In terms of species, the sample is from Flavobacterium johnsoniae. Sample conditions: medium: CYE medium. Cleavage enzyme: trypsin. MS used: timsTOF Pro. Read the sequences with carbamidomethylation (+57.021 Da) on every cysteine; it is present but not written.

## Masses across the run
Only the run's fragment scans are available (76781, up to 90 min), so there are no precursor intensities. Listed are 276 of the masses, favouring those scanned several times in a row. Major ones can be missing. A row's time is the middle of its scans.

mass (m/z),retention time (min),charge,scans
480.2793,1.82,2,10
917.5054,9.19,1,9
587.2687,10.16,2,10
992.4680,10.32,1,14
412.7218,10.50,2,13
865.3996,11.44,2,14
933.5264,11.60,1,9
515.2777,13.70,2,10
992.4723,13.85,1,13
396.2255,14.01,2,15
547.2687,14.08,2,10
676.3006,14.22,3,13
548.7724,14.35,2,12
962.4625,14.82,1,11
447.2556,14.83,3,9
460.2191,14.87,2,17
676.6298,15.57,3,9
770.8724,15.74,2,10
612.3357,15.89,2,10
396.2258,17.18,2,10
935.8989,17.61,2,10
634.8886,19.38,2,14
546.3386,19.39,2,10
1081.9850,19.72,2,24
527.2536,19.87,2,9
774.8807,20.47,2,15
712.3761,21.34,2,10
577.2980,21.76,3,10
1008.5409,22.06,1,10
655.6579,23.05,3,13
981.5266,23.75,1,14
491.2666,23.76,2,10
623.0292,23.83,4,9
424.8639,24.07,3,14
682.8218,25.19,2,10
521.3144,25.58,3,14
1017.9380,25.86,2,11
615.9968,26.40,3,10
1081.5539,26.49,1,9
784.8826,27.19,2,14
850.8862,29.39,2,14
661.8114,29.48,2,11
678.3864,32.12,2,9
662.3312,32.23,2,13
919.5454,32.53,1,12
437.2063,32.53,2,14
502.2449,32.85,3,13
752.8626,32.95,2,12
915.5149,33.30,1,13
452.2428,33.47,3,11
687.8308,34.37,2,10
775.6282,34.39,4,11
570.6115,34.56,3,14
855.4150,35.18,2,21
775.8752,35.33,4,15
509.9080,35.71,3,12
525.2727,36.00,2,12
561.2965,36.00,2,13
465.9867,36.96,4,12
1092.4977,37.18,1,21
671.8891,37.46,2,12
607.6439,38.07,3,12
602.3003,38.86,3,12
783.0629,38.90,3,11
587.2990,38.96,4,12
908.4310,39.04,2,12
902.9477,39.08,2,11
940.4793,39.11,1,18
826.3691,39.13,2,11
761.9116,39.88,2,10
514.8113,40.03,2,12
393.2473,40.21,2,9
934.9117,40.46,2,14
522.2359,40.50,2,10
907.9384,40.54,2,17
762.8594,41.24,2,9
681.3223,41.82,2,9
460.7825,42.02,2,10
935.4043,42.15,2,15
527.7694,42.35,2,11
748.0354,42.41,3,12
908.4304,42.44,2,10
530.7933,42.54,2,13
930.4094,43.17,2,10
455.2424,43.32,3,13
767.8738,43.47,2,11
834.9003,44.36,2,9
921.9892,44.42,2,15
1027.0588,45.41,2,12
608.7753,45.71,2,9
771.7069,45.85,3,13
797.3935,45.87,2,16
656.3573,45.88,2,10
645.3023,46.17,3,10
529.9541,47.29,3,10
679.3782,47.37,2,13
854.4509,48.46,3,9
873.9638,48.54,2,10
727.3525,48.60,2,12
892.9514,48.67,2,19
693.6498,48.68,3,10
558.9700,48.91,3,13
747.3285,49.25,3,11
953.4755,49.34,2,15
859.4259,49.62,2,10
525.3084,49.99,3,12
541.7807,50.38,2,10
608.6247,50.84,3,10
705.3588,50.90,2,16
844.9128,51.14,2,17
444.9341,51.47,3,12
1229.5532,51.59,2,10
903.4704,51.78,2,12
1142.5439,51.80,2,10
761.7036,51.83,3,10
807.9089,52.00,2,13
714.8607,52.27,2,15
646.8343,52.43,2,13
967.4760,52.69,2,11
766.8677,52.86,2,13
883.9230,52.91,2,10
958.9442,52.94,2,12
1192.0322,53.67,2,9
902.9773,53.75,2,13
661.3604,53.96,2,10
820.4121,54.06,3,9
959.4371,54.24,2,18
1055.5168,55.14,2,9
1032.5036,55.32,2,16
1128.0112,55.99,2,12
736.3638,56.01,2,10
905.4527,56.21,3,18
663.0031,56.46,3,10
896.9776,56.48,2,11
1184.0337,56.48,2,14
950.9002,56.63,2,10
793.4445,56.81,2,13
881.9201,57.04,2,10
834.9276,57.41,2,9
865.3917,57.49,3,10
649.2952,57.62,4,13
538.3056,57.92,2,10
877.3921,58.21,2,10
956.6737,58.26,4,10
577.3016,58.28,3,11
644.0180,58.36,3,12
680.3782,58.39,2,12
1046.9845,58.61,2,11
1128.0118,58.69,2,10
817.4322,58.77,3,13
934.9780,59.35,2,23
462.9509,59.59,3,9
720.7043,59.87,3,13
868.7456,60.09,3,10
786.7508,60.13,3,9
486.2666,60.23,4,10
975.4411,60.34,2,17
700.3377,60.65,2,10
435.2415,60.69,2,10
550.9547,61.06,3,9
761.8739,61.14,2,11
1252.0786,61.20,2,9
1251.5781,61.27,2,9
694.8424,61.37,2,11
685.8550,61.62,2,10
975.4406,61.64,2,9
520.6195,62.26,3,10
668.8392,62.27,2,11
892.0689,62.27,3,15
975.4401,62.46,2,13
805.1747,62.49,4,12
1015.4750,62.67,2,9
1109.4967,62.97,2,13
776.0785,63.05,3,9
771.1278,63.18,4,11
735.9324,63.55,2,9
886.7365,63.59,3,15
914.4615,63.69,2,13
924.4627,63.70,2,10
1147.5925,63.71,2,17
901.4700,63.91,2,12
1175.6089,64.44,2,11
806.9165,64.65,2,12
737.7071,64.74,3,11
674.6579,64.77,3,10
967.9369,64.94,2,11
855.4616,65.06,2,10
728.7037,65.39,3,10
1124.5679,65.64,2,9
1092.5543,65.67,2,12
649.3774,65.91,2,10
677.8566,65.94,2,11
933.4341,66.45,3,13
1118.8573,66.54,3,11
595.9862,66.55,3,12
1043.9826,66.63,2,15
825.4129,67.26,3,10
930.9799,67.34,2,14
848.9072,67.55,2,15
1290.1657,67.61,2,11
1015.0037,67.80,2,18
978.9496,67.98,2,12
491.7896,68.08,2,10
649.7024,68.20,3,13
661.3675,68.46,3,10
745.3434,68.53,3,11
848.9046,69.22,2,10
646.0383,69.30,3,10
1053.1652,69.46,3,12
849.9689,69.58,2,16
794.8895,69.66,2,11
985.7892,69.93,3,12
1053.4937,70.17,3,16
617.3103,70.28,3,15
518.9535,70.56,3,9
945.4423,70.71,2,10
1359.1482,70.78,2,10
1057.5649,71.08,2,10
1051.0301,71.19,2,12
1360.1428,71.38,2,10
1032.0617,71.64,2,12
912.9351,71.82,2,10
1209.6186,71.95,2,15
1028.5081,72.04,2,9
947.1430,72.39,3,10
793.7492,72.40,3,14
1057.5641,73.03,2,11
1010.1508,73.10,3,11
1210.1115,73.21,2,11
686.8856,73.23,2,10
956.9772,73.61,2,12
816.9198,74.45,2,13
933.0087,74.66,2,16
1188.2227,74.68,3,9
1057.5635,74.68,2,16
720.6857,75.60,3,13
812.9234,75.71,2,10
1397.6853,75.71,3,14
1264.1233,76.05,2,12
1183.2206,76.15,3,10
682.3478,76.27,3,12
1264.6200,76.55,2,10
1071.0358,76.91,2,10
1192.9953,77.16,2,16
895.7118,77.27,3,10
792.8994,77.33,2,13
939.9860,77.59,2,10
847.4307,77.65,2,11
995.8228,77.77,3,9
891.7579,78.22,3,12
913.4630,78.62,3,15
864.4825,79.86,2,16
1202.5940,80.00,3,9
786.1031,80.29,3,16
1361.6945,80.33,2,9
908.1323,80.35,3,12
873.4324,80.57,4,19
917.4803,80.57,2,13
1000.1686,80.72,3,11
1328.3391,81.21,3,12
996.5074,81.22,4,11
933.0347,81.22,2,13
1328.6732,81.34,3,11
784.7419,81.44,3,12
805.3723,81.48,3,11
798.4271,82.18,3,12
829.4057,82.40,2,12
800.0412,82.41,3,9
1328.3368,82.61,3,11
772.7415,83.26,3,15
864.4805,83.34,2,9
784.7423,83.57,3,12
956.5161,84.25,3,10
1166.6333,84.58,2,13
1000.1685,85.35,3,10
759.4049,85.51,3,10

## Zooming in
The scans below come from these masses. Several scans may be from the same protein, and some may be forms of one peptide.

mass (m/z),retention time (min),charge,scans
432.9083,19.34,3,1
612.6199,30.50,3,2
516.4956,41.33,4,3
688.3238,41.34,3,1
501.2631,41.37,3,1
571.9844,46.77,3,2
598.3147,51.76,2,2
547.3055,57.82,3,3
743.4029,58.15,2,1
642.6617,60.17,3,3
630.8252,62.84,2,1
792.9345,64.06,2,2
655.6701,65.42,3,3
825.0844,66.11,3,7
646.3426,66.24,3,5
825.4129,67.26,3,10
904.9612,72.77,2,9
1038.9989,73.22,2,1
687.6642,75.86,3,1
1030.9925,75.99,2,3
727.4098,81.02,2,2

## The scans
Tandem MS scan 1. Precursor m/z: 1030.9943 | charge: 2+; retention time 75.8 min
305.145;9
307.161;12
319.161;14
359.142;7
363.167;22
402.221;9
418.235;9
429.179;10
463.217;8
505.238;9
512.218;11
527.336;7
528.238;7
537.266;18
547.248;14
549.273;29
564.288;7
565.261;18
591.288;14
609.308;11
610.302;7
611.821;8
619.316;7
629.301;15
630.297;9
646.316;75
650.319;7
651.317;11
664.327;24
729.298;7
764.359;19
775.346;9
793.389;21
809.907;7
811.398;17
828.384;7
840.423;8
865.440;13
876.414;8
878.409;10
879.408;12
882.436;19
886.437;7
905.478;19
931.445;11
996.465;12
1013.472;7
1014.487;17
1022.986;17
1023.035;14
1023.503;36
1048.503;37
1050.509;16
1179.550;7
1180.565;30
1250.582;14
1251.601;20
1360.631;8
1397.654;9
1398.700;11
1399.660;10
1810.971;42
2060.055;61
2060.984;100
Assignments: 319.161 [y3], 363.167 [internal-SQF], 418.235 [y4], 537.266 [a5], 547.248 [b5-18], 549.273 [y5], 565.261 [b5], 646.316 [b6-18], 650.319 [y6], 664.327 [b6], 764.359 [y7], 793.389 [b7-18], 811.398 [b7], 878.409 [y8], 882.436 [b8], 886.437 [y16^2], 996.465 [b9-17], 1013.472 [b9], 1048.503 [y10], 1179.550 [y11], 1250.582 [y12], 1397.654 [y13], 2060.984 [prec]
Match: TTSQFVFAMGLNNTMVDGK
Confidence in the match: very strong, 99%
From: Outer membrane protein beta-barrel domain-containing protein (Fjoh_1789, A5FIZ8)

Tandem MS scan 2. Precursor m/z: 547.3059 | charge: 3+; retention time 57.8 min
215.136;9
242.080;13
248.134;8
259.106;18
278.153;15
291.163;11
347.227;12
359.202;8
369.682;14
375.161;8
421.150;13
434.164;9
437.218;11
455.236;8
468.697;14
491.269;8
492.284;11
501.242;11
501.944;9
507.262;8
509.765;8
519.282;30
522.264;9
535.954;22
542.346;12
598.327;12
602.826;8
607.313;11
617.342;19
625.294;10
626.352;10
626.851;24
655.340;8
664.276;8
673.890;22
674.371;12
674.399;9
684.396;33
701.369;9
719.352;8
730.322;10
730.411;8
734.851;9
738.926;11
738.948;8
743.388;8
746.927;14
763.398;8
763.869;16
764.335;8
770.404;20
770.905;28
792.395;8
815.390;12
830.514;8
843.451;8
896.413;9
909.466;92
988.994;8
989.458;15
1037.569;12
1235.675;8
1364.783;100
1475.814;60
Assignments: 259.106 [b2-17], 347.227 [y3], 455.236 [y8^2], 492.284 [y4-18], 519.282 [y9^2], 617.342 [y11-18^2], 626.352 [y11^2], 673.890 [y12-18^2], 674.371 [y12-17^2], 746.927 [y13^2], 909.466 [y8], 1037.569 [y9], 1364.783 [y12], 1475.814 [b13-18]
Match: FQLTLKPNTSYTVK
Confidence in the match: strong, 90%
From: Hypothetical lipoprotein (Fjoh_1485, A5FJV5)

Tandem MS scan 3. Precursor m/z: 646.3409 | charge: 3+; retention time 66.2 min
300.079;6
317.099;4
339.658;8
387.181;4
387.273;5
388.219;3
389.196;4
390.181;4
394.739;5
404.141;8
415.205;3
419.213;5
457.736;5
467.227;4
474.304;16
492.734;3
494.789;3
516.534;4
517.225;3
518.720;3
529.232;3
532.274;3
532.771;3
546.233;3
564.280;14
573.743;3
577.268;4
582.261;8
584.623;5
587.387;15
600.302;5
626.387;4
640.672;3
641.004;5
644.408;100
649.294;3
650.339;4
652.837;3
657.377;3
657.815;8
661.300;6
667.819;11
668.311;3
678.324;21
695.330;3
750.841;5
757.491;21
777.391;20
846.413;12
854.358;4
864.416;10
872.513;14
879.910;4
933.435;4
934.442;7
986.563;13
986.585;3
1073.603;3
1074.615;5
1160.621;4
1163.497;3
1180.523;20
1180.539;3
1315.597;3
Assignments: 339.658 [b7^2], 387.273 [y3], 389.196 [b8^2], 404.141 [internal-SSND], 467.227 [b10-18^2], 474.304 [y4], 564.280 [b6], 582.261 [b12-17^2], 587.387 [y5], 626.387 [y6-18], 640.672 [prec-17^3], 641.004 [prec-17^3+i], 644.408 [y6], 661.300 [b7-17], 678.324 [b7], 757.491 [y7], 777.391 [b8], 846.413 [b9-18], 864.416 [b9], 872.513 [y8], 933.435 [b10-18], 934.442 [b10-17], 986.563 [y9], 1073.603 [y10], 1160.621 [y11], 1163.497 [b12-17], 1180.523 [b12]
Match: KGGSSFNVSSNDLGISVLR
Confidence in the match: very strong, 99%
From: Hypothetical lipoprotein (Fjoh_1485, A5FJV5)

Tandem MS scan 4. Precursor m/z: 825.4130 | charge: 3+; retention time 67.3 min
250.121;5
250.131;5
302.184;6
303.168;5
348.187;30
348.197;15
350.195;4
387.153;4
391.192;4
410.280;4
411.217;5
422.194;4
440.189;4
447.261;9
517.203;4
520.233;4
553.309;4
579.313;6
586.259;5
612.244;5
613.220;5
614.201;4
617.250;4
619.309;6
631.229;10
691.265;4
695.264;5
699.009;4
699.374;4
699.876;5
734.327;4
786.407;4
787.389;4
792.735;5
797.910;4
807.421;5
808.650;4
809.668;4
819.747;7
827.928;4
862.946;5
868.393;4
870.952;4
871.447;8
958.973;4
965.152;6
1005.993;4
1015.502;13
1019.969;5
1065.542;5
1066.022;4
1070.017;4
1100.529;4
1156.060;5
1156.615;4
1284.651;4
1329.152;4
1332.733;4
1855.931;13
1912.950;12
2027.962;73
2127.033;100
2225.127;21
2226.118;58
Assignments: 303.168 [y5^2], 348.187 [b3], 387.153 [internal-VN[Deamidated]GD], 391.192 [y3], 447.261 [b4], 619.309 [b6], 699.374 [y12^2], 699.876 [y12^2+i], 734.327 [b7], 797.910 [y14-18^2], 819.747 [prec-17^3], 870.952 [y15^2], 1284.651 [y11], 1855.931 [y16], 1912.950 [y17], 2027.962 [y18], 2127.033 [y19], 2226.118 [y20]
Match: TFVVN[Deamidated]GDQTNLEVNSIHLTESR
Confidence in the match: strong, 85%
Other contenders: anything else [very weak, 15%]
From: Outer membrane protein beta-barrel domain-containing protein (Fjoh_1789, A5FIZ8)

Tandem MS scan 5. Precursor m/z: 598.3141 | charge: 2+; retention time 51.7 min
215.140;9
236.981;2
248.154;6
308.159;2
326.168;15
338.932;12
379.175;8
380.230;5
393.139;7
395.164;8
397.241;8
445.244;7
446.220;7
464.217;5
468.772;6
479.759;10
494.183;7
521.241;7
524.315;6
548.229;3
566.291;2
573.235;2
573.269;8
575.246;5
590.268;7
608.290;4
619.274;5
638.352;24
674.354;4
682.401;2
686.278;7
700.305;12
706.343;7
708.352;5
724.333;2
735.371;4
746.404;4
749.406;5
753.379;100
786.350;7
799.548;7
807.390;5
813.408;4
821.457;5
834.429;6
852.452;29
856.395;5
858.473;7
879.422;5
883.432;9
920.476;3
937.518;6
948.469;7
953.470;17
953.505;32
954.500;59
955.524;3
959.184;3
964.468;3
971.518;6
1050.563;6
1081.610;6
Assignments: 215.140 [a2], 326.168 [b3-18], 393.139 [internal-DNY], 524.315 [y4], 638.352 [y5], 735.371 [y6-18], 753.379 [y6], 834.429 [y7-18], 852.452 [y7], 920.476 [a8], 948.469 [b8], 953.505 [y8]
Match: EITVDNYLTK
Confidence in the match: very strong, 99%
From: Saccharopine dehydrogenase [NAD(+), L-lysine-forming] (Fjoh_4787, A5FAH7)

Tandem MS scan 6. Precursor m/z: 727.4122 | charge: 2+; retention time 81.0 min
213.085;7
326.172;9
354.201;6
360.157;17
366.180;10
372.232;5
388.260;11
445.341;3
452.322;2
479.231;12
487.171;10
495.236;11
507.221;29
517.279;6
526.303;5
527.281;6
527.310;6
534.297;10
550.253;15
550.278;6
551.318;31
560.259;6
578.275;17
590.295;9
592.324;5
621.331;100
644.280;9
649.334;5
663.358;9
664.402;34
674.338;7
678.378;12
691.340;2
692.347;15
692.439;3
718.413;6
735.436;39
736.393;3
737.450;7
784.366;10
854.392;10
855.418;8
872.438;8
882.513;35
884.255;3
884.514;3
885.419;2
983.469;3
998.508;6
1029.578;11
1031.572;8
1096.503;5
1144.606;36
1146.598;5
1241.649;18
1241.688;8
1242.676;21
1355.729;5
Assignments: 213.085 [internal-PD], 326.172 [internal-LPD], 360.157 [internal-PDF], 366.180 [internal-FFA], 388.260 [y3], 507.221 [internal-PDFF], 534.297 [y4-17], 551.318 [y4], 621.331 [y10^2], 664.402 [y5], 691.340 [internal-PDFFAL], 718.413 [prec-18^2], 735.436 [y6], 882.513 [y7], 1029.578 [y8], 1144.606 [y9], 1241.649 [y10]
Match: VLPDFFALYQIK
Confidence in the match: very strong, 99%
From: Hypothetical lipoprotein (Fjoh_1485, A5FJV5)

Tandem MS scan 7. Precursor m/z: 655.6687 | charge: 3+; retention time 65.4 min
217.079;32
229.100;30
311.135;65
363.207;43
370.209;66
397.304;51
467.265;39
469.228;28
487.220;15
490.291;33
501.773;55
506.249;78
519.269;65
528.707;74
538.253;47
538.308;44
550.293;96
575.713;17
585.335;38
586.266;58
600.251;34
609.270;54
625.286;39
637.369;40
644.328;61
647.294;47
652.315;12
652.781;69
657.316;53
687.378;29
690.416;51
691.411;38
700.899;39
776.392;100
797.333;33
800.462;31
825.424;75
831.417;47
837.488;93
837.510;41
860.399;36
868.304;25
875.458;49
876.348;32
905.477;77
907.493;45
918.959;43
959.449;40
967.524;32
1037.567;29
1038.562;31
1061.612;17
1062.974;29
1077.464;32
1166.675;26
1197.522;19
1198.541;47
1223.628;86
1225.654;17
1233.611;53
Assignments: 217.079 [b2], 490.291 [y4], 625.286 [b6-18], 637.369 [y5], 825.424 [y15^2], 837.488 [y7], 1037.567 [y9], 1038.562 [y9+i], 1197.522 [b12-18], 1198.541 [b12-17], 1223.628 [y11]
Match: ESVVNNVADAESIFTNKK
Confidence in the match: strong, 90%
From: Hypothetical lipoprotein (Fjoh_1485, A5FJV5)

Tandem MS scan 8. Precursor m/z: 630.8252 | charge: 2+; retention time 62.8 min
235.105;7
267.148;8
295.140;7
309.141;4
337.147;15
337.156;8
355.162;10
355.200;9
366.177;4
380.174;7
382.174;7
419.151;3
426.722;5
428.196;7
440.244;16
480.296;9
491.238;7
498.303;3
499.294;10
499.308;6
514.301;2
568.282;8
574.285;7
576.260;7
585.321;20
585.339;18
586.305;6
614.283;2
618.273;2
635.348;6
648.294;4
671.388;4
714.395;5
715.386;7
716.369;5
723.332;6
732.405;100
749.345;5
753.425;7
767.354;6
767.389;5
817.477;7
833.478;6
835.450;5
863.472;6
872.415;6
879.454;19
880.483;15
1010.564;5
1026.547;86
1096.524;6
Assignments: 235.105 [b2], 382.174 [b3], 440.244 [y7^2], 480.296 [y4-18], 498.303 [y4], 585.339 [y5], 586.305 [y9-18^2], 714.395 [y6-18], 715.386 [y6-17], 732.405 [y6], 1026.547 [y8], 1096.524 [b9-18]
Match: AYFFFSHTIK
Confidence in the match: very strong, 99%
From: Saccharopine dehydrogenase [NAD(+), L-lysine-forming] (Fjoh_4787, A5FAH7)

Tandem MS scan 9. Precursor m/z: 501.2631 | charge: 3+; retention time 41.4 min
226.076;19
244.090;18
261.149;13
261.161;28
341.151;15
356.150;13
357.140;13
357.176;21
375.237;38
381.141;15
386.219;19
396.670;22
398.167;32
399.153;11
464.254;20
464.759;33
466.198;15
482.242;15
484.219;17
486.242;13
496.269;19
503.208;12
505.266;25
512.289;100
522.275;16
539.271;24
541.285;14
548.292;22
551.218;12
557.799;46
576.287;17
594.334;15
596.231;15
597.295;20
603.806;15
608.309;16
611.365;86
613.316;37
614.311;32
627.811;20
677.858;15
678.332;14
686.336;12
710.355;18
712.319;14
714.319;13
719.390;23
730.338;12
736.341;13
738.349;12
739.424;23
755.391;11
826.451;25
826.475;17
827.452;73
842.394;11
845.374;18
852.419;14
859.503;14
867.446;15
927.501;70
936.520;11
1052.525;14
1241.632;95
Assignments: 261.161 [b2], 357.176 [internal-LEN], 375.237 [y3], 464.254 [y8^2], 486.242 [b4-18], 512.289 [y4], 594.334 [y5-17], 611.365 [y5], 677.858 [y12^2], 739.424 [y6], 826.451 [y7], 927.501 [y8], 1241.632 [y11]
Match: FLENATSQVHSLR
Confidence in the match: very strong, 99%
From: Hypothetical lipoprotein (Fjoh_1485, A5FJV5)

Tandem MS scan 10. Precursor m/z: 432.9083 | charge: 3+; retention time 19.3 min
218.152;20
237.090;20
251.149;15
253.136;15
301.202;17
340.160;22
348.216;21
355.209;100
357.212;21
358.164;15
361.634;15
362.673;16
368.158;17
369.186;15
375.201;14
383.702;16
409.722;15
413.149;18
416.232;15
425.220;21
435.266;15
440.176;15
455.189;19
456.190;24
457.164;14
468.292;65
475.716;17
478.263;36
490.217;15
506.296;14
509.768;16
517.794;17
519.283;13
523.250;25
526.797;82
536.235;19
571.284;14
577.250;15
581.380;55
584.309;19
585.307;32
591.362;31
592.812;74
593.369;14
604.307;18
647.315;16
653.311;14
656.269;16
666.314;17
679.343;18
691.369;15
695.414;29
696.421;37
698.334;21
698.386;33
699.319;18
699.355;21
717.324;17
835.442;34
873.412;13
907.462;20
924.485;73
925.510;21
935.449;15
Assignments: 218.152 [y2], 348.216 [y6^2], 355.209 [y3], 468.292 [y4], 517.794 [y9-18^2], 526.797 [y9^2], 581.380 [y5], 695.414 [y6], 698.334 [b6-18], 699.319 [b6-17], 907.462 [y8-17], 924.485 [y8]
Match: LMKNDNLLHAK
Confidence in the match: very strong, 99%
From: Outer membrane protein beta-barrel domain-containing protein (Fjoh_1789, A5FIZ8)

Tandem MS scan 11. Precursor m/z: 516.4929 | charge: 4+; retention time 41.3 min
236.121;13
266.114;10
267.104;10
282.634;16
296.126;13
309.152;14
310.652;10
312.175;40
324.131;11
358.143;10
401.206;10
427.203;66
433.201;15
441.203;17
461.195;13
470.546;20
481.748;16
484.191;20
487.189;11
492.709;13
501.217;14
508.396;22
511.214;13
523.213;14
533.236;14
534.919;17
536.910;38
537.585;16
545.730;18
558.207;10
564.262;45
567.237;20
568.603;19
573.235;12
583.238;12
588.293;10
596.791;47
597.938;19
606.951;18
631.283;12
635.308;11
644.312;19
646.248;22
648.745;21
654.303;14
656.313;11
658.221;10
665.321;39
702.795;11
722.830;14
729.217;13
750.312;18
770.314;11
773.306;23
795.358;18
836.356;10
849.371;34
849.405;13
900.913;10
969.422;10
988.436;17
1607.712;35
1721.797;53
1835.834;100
Assignments: 282.634 [y4^2], 309.152 [y5-18^2], 312.175 [y2], 324.131 [internal-DAH], 427.203 [y3], 481.748 [y8^2], 564.262 [y4], 596.791 [y10^2], 635.308 [y5], 656.313 [y11-18^2], 665.321 [y11^2], 722.830 [y12^2], 795.358 [y13-18^2], 849.405 [y7], 1607.712 [y13], 1835.834 [y15]
Match: NIDLYDHETIVDAHDHR
Confidence in the match: very strong, 99%
From: Saccharopine dehydrogenase [NAD(+), L-lysine-forming] (Fjoh_4787, A5FAH7)

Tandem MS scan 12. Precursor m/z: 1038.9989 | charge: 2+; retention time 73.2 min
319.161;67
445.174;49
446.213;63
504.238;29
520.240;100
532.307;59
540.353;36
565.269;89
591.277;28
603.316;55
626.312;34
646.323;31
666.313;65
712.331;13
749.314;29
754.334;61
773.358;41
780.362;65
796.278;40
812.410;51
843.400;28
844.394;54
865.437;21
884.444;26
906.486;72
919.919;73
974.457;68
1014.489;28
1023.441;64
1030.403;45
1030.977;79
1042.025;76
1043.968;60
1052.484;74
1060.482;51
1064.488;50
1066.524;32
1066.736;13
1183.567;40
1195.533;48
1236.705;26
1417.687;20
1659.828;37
Relative to scan 1, the neutral mass is about 16.01 Da heavier. The peaks in common include scan 1's b5 and y3. Shifted by that mass: scan 1's y6 to 666.313, y7 to 780.362, y11 to 1195.533.
Assignments: 319.161 [y3], 504.238 [y9^2], 565.269 [b5], 646.323 [b6-18], 666.313 [y6], 780.362 [y7], 1052.484 [b10-18], 1064.488 [y10], 1183.567 [b11], 1195.533 [y11]
Match: TTSQFVFAMGLNNTM[Oxidation]VDGK
Confidence in the match: strong, 90%
From: Outer membrane protein beta-barrel domain-containing protein (Fjoh_1789, A5FIZ8)

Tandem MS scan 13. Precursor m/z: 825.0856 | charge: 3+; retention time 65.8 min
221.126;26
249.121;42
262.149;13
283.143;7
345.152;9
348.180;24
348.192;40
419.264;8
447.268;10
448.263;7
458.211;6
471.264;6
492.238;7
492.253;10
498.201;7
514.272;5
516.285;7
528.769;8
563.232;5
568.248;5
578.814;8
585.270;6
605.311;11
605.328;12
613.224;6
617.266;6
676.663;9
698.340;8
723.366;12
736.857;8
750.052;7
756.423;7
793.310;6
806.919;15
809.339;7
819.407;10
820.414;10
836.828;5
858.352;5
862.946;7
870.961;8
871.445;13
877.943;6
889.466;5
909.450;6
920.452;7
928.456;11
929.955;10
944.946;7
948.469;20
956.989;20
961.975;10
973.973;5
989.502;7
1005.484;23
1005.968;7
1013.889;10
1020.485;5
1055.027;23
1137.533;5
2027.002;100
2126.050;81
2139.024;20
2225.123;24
Compared with scan 4, the neutral mass is about 0.98 Da lighter. The peaks in common include that scan's b3, b4 and y15^2. Moved by the same mass: that scan's y18 to 2027.002, y19 to 2126.050, y20 to 2225.123.
Assignments: 221.126 [a2], 249.121 [b2], 262.149 [y2], 348.192 [b3], 419.264 [a4], 447.268 [b4], 492.238 [y4], 528.769 [y9^2], 605.328 [y5], 806.919 [y14^2], 819.407 [prec-17^3], 870.961 [y15^2], 928.456 [y16^2], 948.469 [y17-17^2], 956.989 [y17^2], 1005.484 [y18-17^2], 1055.027 [y19-17^2], 2027.002 [y18], 2126.050 [y19], 2225.123 [y20]
Match: TFVVNGDQTNLEVNSIHLTESR
Confidence in the match: very strong, 99%
From: Outer membrane protein beta-barrel domain-containing protein (Fjoh_1789, A5FIZ8)

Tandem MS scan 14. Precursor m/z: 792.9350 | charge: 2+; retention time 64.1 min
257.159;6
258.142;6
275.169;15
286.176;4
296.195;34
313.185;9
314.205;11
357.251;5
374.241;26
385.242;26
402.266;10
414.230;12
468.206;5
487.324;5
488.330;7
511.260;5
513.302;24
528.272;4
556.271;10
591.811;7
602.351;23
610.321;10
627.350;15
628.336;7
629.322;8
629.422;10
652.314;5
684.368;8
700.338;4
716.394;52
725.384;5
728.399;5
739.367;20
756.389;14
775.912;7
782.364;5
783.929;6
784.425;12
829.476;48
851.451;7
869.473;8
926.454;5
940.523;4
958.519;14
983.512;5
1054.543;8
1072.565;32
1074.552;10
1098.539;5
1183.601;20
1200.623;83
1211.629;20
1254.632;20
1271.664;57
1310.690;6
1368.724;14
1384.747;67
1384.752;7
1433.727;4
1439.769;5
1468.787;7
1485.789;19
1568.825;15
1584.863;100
Assignments: 257.159 [y2-18], 258.142 [y2-17], 275.169 [y2], 286.176 [internal-TLA], 296.195 [b3-18], 313.185 [internal-LAQ], 314.205 [b3], 357.251 [a4], 374.241 [y3], 385.242 [b4], 487.324 [y4], 513.302 [b5], 528.272 [y9-17^2], 591.811 [y10-18^2], 602.351 [y5], 610.321 [b6-17], 627.350 [b6], 684.368 [y12-17^2], 716.394 [y6], 728.399 [a7], 739.367 [b7-17], 756.389 [b7], 783.929 [prec-18^2], 784.425 [prec-17^2], 829.476 [y7], 851.451 [b8-18], 869.473 [b8], 940.523 [y8-18], 958.519 [y8], 983.512 [b9], 1054.543 [y9-18], 1072.565 [y9], 1098.539 [b10], 1183.601 [y10-17], 1200.623 [y10], 1211.629 [b11], 1254.632 [y11-17], 1271.664 [y11], 1310.690 [b12], 1384.747 [y12], 1485.789 [y13], 1584.863 [prec]
Match: VTLAQNELNDLVQK
Confidence in the match: very strong, 99%
From: Outer membrane protein beta-barrel domain-containing protein (Fjoh_1789, A5FIZ8)

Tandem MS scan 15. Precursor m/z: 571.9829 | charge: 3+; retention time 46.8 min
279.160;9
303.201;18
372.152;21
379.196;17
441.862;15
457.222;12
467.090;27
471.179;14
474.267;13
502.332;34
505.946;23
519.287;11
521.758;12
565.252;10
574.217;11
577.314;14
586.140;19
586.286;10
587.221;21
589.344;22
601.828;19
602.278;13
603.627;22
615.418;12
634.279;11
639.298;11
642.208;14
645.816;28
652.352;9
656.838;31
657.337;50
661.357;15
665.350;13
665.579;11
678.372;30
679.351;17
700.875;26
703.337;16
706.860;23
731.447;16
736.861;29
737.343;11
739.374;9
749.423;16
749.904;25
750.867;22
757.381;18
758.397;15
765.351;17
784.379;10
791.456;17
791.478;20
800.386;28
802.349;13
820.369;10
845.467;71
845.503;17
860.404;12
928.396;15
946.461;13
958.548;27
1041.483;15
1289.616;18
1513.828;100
Relative to scan 14, the neutral mass is about 129.07 Da heavier. Shifted by that mass: that scan's y6 to 845.467 (y7 here), y7 to 958.548 (y8 here), y12 to 1513.828 (y13 here).
Assignments: 372.152 [internal-QNE], 502.332 [y4], 615.418 [y5], 656.838 [y11-17^2], 665.350 [y11^2], 700.875 [y12^2], 739.374 [b7-17], 845.467 [y7], 958.548 [y8], 1513.828 [y13]
Match: VTLAQNELN[Deamidated]DLVQKK
Confidence in the match: weak, 60%
Other contenders: anything else [weak, 40%]
From: Outer membrane protein beta-barrel domain-containing protein (Fjoh_1789, A5FIZ8), if the peptide is right

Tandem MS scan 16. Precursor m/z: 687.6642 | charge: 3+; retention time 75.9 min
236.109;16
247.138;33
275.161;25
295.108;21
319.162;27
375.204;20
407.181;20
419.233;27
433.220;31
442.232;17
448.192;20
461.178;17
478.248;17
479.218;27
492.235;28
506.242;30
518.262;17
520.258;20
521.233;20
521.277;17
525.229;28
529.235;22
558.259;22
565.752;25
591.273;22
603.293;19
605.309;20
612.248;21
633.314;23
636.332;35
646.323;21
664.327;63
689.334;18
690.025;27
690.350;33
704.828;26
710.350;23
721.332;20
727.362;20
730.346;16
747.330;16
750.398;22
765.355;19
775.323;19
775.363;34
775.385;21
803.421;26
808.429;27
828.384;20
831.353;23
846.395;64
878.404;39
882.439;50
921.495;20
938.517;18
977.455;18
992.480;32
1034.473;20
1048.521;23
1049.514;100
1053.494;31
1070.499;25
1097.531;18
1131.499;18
Same neutral mass as scan 1, at another charge and at about the same time. Recurring here: scan 1's b6, b8, y3, y8 and y10.
Assignments: 319.162 [y3], 636.332 [a6], 646.323 [b6-18], 664.327 [b6], 747.330 [y7-17], 878.404 [y8], 882.439 [b8], 1048.521 [y10], 1070.499 [b10]
Match: TTSQFVFAMGLNNTMVDGK
Confidence in the match: moderate, 70%
Other contenders: TTSQFVFAMGLNNM[Oxidation]LADGK [very weak, 20%]
From: Outer membrane protein beta-barrel domain-containing protein (Fjoh_1789, A5FIZ8), if the peptide is right

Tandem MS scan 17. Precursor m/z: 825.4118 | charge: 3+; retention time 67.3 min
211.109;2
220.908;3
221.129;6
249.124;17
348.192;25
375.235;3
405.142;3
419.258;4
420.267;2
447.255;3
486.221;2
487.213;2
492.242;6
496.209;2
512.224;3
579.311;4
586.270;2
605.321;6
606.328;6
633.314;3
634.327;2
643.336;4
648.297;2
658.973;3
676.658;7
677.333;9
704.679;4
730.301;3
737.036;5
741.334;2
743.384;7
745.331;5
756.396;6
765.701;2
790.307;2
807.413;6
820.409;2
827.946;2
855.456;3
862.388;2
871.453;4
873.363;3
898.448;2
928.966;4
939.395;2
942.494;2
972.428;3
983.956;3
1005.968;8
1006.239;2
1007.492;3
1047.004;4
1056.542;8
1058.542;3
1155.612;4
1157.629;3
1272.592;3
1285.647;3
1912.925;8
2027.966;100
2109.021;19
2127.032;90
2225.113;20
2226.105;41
Same precursor as scan 4 and at about the same time. The peaks in common include that scan's b3, b4, y17, y18, y19 and y20.
Assignments: 221.129 [a2], 249.124 [b2], 348.192 [b3], 447.255 [b4], 492.242 [y4], 605.321 [y5], 634.327 [y11-17^2], 756.396 [y13^2], 855.456 [y7], 862.388 [b8], 942.494 [y8], 1005.968 [y18-17^2], 1056.542 [y9], 1155.612 [y10], 1912.925 [y17], 2027.966 [y18], 2109.021 [y19-18], 2127.032 [y19], 2226.105 [y20]
Match: TFVVN[Deamidated]GDQTNLEVNSIHLTESR
Confidence in the match: moderate, 65%
Other contenders: TFVVNGDQ[Deamidated]TNLEVNSIHLTESR [very weak, 20%]; TFVVNGDQTN[Deamidated]LEVNSIHLTESR [very weak, 10%]
From: Outer membrane protein beta-barrel domain-containing protein (Fjoh_1789, A5FIZ8)

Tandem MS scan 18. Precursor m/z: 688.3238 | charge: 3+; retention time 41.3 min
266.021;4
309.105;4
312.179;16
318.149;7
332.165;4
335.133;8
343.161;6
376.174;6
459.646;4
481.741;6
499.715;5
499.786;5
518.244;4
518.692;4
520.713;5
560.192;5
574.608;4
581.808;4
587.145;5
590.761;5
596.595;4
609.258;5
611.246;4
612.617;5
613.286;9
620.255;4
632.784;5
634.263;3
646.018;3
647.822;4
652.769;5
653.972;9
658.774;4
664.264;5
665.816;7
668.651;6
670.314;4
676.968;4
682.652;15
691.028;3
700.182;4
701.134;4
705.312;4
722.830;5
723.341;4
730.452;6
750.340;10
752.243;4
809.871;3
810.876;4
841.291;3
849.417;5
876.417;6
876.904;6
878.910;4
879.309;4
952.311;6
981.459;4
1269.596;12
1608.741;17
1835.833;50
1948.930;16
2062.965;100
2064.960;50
The same neutral mass as scan 11, at another charge and at about the same time. Shared peaks include that scan's y2, y8^2, y12^2 and y15.
Assignments: 312.179 [y2], 318.149 [y5^2], 343.161 [b3], 481.741 [y8^2], 612.617 [y15^3], 682.652 [prec-17^3], 722.830 [y12^2], 750.340 [y6], 809.871 [b14-18^2], 1835.833 [y15], 1948.930 [y16], 2062.965 [prec]
Match: NIDLYDHETIVDAHDHR
Confidence in the match: very strong, 99%
From: Saccharopine dehydrogenase [NAD(+), L-lysine-forming] (Fjoh_4787, A5FAH7)

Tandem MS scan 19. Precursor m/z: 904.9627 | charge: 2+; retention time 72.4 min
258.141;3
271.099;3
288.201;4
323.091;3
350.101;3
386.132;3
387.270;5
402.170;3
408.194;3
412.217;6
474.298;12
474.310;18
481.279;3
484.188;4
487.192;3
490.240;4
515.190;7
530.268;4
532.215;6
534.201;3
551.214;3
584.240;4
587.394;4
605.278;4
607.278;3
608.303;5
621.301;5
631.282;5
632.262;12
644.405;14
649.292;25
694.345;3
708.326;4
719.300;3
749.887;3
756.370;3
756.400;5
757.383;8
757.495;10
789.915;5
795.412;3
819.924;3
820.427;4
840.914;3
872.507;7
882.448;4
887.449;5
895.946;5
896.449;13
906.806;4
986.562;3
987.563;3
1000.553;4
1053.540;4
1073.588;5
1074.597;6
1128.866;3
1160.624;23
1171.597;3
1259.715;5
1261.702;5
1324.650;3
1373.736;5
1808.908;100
Compared with scan 3, the neutral mass is about 128.09 Da lighter. Shared peaks include that scan's y4, y5, y6, y7, y8, y9, y10 and y11. Shifted by that mass: scan 3's b8 to 649.292 (b7 here).
Assignments: 271.099 [b4-18], 288.201 [y2], 387.270 [y3], 474.298 [y4], 532.215 [b6-18], 587.394 [y5], 621.301 [a7], 631.282 [b7-18], 632.262 [b7-17], 644.405 [y6], 649.292 [b7], 719.300 [b8-17], 757.495 [y7], 795.412 [y15-18^2], 872.507 [y8], 895.946 [prec-18^2], 896.449 [prec-17^2], 986.562 [y9], 987.563 [y9+i], 1073.588 [y10], 1074.597 [y10+i], 1160.624 [y11], 1259.715 [y12], 1373.736 [y13], 1808.908 [prec]
Match: GGSSFNVSSNDLGISVLR
Confidence in the match: very strong, 99%
From: Hypothetical lipoprotein (Fjoh_1485, A5FJV5)

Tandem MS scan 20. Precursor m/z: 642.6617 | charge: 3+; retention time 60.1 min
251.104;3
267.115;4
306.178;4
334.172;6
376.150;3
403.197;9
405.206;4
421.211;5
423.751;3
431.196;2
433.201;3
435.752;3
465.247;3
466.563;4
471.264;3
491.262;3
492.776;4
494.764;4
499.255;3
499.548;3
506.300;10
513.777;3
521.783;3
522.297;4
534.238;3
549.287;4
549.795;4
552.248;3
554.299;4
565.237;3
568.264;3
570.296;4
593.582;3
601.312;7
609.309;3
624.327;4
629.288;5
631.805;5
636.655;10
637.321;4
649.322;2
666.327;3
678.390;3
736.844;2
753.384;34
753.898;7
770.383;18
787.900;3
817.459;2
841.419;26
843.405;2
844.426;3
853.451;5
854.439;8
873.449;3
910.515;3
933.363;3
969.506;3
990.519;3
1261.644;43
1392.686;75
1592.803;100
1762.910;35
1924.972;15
Assignments: 306.178 [a3], 334.172 [b3], 421.211 [b4], 435.752 [y7^2], 492.776 [y8^2], 549.795 [y9^2], 601.312 [y5], 636.655 [prec-18^3], 753.384 [y12^2], 787.900 [y13-18^2], 853.451 [y14^2], 873.449 [y15-17^2], 1261.644 [y10], 1392.686 [y11], 1592.803 [y13], 1762.910 [y15]
Match: YGLSLMYNNIRPTNNR
Confidence in the match: very strong, 99%
From: Outer membrane protein beta-barrel domain-containing protein (Fjoh_1789, A5FIZ8)

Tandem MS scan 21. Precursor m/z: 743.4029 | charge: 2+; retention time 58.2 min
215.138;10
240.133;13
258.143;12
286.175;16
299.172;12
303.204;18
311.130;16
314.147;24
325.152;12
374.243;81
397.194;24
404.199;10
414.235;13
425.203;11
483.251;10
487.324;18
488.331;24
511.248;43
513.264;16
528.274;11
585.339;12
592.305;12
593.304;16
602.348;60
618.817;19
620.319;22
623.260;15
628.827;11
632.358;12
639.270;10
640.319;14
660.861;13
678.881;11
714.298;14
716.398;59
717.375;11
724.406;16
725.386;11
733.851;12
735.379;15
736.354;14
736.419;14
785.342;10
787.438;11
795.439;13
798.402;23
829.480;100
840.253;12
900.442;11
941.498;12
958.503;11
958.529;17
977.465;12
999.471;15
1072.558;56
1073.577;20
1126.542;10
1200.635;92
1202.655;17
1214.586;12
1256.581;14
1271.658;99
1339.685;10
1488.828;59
Against scan 14, this peptide measures about 99.06 Da lighter. The peaks in common include that scan's y4, y5, y6, y7, y8, y9, y10 and y11. Moved by the same mass: that scan's b3 to 215.138 (b2 here), b4 to 286.175 (b3 here), b5 to 414.235 (b4 here), b6 to 528.274 (b5 here), b10 to 999.471 (b9 here).
Assignments: 215.138 [b2], 258.143 [y2-17], 286.175 [b3], 314.147 [internal-AQN], 374.243 [y3], 414.235 [b4], 487.324 [y4], 511.248 [b5-17], 528.274 [b5], 592.305 [y10-17^2], 602.348 [y5], 716.398 [y6], 829.480 [y7], 941.498 [y8-17], 958.529 [y8], 999.471 [b9], 1072.558 [y9], 1200.635 [y10], 1271.658 [y11], 1339.685 [b12]
Match: TLAQNELNDLVQK
Confidence in the match: very strong, 99%
From: Outer membrane protein beta-barrel domain-containing protein (Fjoh_1789, A5FIZ8)

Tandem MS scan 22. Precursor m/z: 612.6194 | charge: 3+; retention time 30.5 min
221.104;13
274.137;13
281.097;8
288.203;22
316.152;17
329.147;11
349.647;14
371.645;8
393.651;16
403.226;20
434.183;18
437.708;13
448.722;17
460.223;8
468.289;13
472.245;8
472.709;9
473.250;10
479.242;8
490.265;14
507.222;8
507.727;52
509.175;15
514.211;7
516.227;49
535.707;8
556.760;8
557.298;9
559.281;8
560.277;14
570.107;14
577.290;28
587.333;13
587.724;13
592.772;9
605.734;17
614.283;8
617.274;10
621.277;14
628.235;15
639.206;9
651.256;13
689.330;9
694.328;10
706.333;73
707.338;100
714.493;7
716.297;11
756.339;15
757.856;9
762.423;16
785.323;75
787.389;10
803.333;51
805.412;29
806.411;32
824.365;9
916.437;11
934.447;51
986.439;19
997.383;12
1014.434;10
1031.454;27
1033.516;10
Assignments: 288.203 [y2], 316.152 [internal-SVE], 349.647 [b6-18^2], 393.651 [b7-17^2], 403.226 [y3], 472.245 [y4-18], 490.265 [y4], 507.222 [b9-18^2], 516.227 [b4], 556.760 [b10-18^2], 559.281 [y5-18], 560.277 [y5-17], 577.290 [y5], 621.277 [b11-18^2], 628.235 [b5-17], 706.333 [y6], 716.297 [b6], 785.323 [b7-18], 787.389 [y7-18], 803.333 [b7], 805.412 [y7], 916.437 [y8-18], 934.447 [y8], 1014.434 [b9-17], 1031.454 [b9], 1033.516 [y9]
Match: QSYHEASVEVESSDIR
Confidence in the match: very strong, 99%
From: Saccharopine dehydrogenase [NAD(+), L-lysine-forming] (Fjoh_4787, A5FAH7)

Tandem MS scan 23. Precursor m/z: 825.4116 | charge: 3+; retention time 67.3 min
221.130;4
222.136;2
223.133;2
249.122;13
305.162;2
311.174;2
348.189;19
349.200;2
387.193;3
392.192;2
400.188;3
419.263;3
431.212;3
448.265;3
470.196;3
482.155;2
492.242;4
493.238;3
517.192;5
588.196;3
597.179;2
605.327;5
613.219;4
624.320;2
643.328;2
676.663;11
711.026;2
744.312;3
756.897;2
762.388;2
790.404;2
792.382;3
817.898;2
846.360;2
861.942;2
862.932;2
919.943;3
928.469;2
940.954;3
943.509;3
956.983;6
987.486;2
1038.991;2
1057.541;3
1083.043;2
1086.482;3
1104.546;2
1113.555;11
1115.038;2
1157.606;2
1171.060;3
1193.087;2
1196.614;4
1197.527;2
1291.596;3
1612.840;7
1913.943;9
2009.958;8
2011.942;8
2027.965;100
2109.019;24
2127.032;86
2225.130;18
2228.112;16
The same precursor as scan 4 and at about the same time. Recurring here: that scan's b3, y18 and y19.
Assignments: 221.130 [a2], 249.122 [b2], 348.189 [b3], 431.212 [internal-LTES], 492.242 [y4], 605.327 [y5], 861.942 [y15-18^2], 919.943 [y16-17^2], 928.469 [y16^2], 956.983 [y17^2], 1104.546 [y20-18^2], 1113.555 [y20^2], 1612.840 [y14], 2009.958 [y18-18], 2027.965 [y18], 2109.019 [y19-18], 2127.032 [y19]
Match: TFVVN[Deamidated]GDQTNLEVNSIHLTESR
Confidence in the match: moderate, 75%
Other contenders: TFVVNGDQTNLEVN[Deamidated]SIHLTESR [very weak, 10%]; anything else [very weak, 15%]
From: Outer membrane protein beta-barrel domain-containing protein (Fjoh_1789, A5FIZ8)

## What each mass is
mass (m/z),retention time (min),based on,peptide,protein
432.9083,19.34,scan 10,LMKNDNLLHAK,Outer membrane protein beta-barrel domain-containing protein (A5FIZ8)
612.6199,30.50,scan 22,QSYHEASVEVESSDIR,"Saccharopine dehydrogenase [NAD(+), L-lysine-forming] (A5FAH7)"
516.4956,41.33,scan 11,NIDLYDHETIVDAHDHR,"Saccharopine dehydrogenase [NAD(+), L-lysine-forming] (A5FAH7)"
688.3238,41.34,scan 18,NIDLYDHETIVDAHDHR,"Saccharopine dehydrogenase [NAD(+), L-lysine-forming] (A5FAH7)"
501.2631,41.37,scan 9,FLENATSQVHSLR,Hypothetical lipoprotein (A5FJV5)
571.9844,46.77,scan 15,VTLAQNELN[Deamidated]DLVQKK (uncertain),"Outer membrane protein beta-barrel domain-containing protein (A5FIZ8), if the peptide is right"
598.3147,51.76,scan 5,EITVDNYLTK,"Saccharopine dehydrogenase [NAD(+), L-lysine-forming] (A5FAH7)"
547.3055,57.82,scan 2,FQLTLKPNTSYTVK,Hypothetical lipoprotein (A5FJV5)
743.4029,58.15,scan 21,TLAQNELNDLVQK,Outer membrane protein beta-barrel domain-containing protein (A5FIZ8)
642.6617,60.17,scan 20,YGLSLMYNNIRPTNNR,Outer membrane protein beta-barrel domain-containing protein (A5FIZ8)
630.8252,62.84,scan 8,AYFFFSHTIK,"Saccharopine dehydrogenase [NAD(+), L-lysine-forming] (A5FAH7)"
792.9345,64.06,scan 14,VTLAQNELNDLVQK,Outer membrane protein beta-barrel domain-containing protein (A5FIZ8)
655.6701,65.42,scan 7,ESVVNNVADAESIFTNKK,Hypothetical lipoprotein (A5FJV5)
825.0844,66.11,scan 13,TFVVNGDQTNLEVNSIHLTESR,Outer membrane protein beta-barrel domain-containing protein (A5FIZ8)
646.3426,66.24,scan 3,KGGSSFNVSSNDLGISVLR,Hypothetical lipoprotein (A5FJV5)
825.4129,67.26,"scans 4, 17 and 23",TFVVN[Deamidated]GDQTNLEVNSIHLTESR,Outer membrane protein beta-barrel domain-containing protein (A5FIZ8)
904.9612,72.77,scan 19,GGSSFNVSSNDLGISVLR,Hypothetical lipoprotein (A5FJV5)
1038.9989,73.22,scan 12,TTSQFVFAMGLNNTM[Oxidation]VDGK,Outer membrane protein beta-barrel domain-containing protein (A5FIZ8)
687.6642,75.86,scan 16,TTSQFVFAMGLNNTMVDGK (uncertain),"Outer membrane protein beta-barrel domain-containing protein (A5FIZ8), if the peptide is right"
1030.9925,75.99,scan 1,TTSQFVFAMGLNNTMVDGK,Outer membrane protein beta-barrel domain-containing protein (A5FIZ8)
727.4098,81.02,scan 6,VLPDFFALYQIK,Hypothetical lipoprotein (A5FJV5)

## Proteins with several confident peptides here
- Scans 1, 4, 10, 12, 13, 14, 17, 20, 21 and 23: 6 peptides of Outer membrane protein beta-barrel domain-containing protein (Fjoh_1789, A5FIZ8). These scans cover residues 87-100, 134-152 and 176-224 of its 342 residues. Scans 15 and 16 may belong here too.
- Scans 2, 3, 6, 7, 9 and 19: 6 peptides of Hypothetical lipoprotein (Fjoh_1485, A5FJV5). These scans cover residues 62-75, 296-314, 417-434, 608-619 and 658-670 of its 895 residues.
- Scans 5, 8, 11, 18 and 22: 4 peptides of Saccharopine dehydrogenase [NAD(+), L-lysine-forming] (Fjoh_4787, A5FAH7). These scans cover residues 29-44, 84-93, 109-125 and 203-212 of its 400 residues.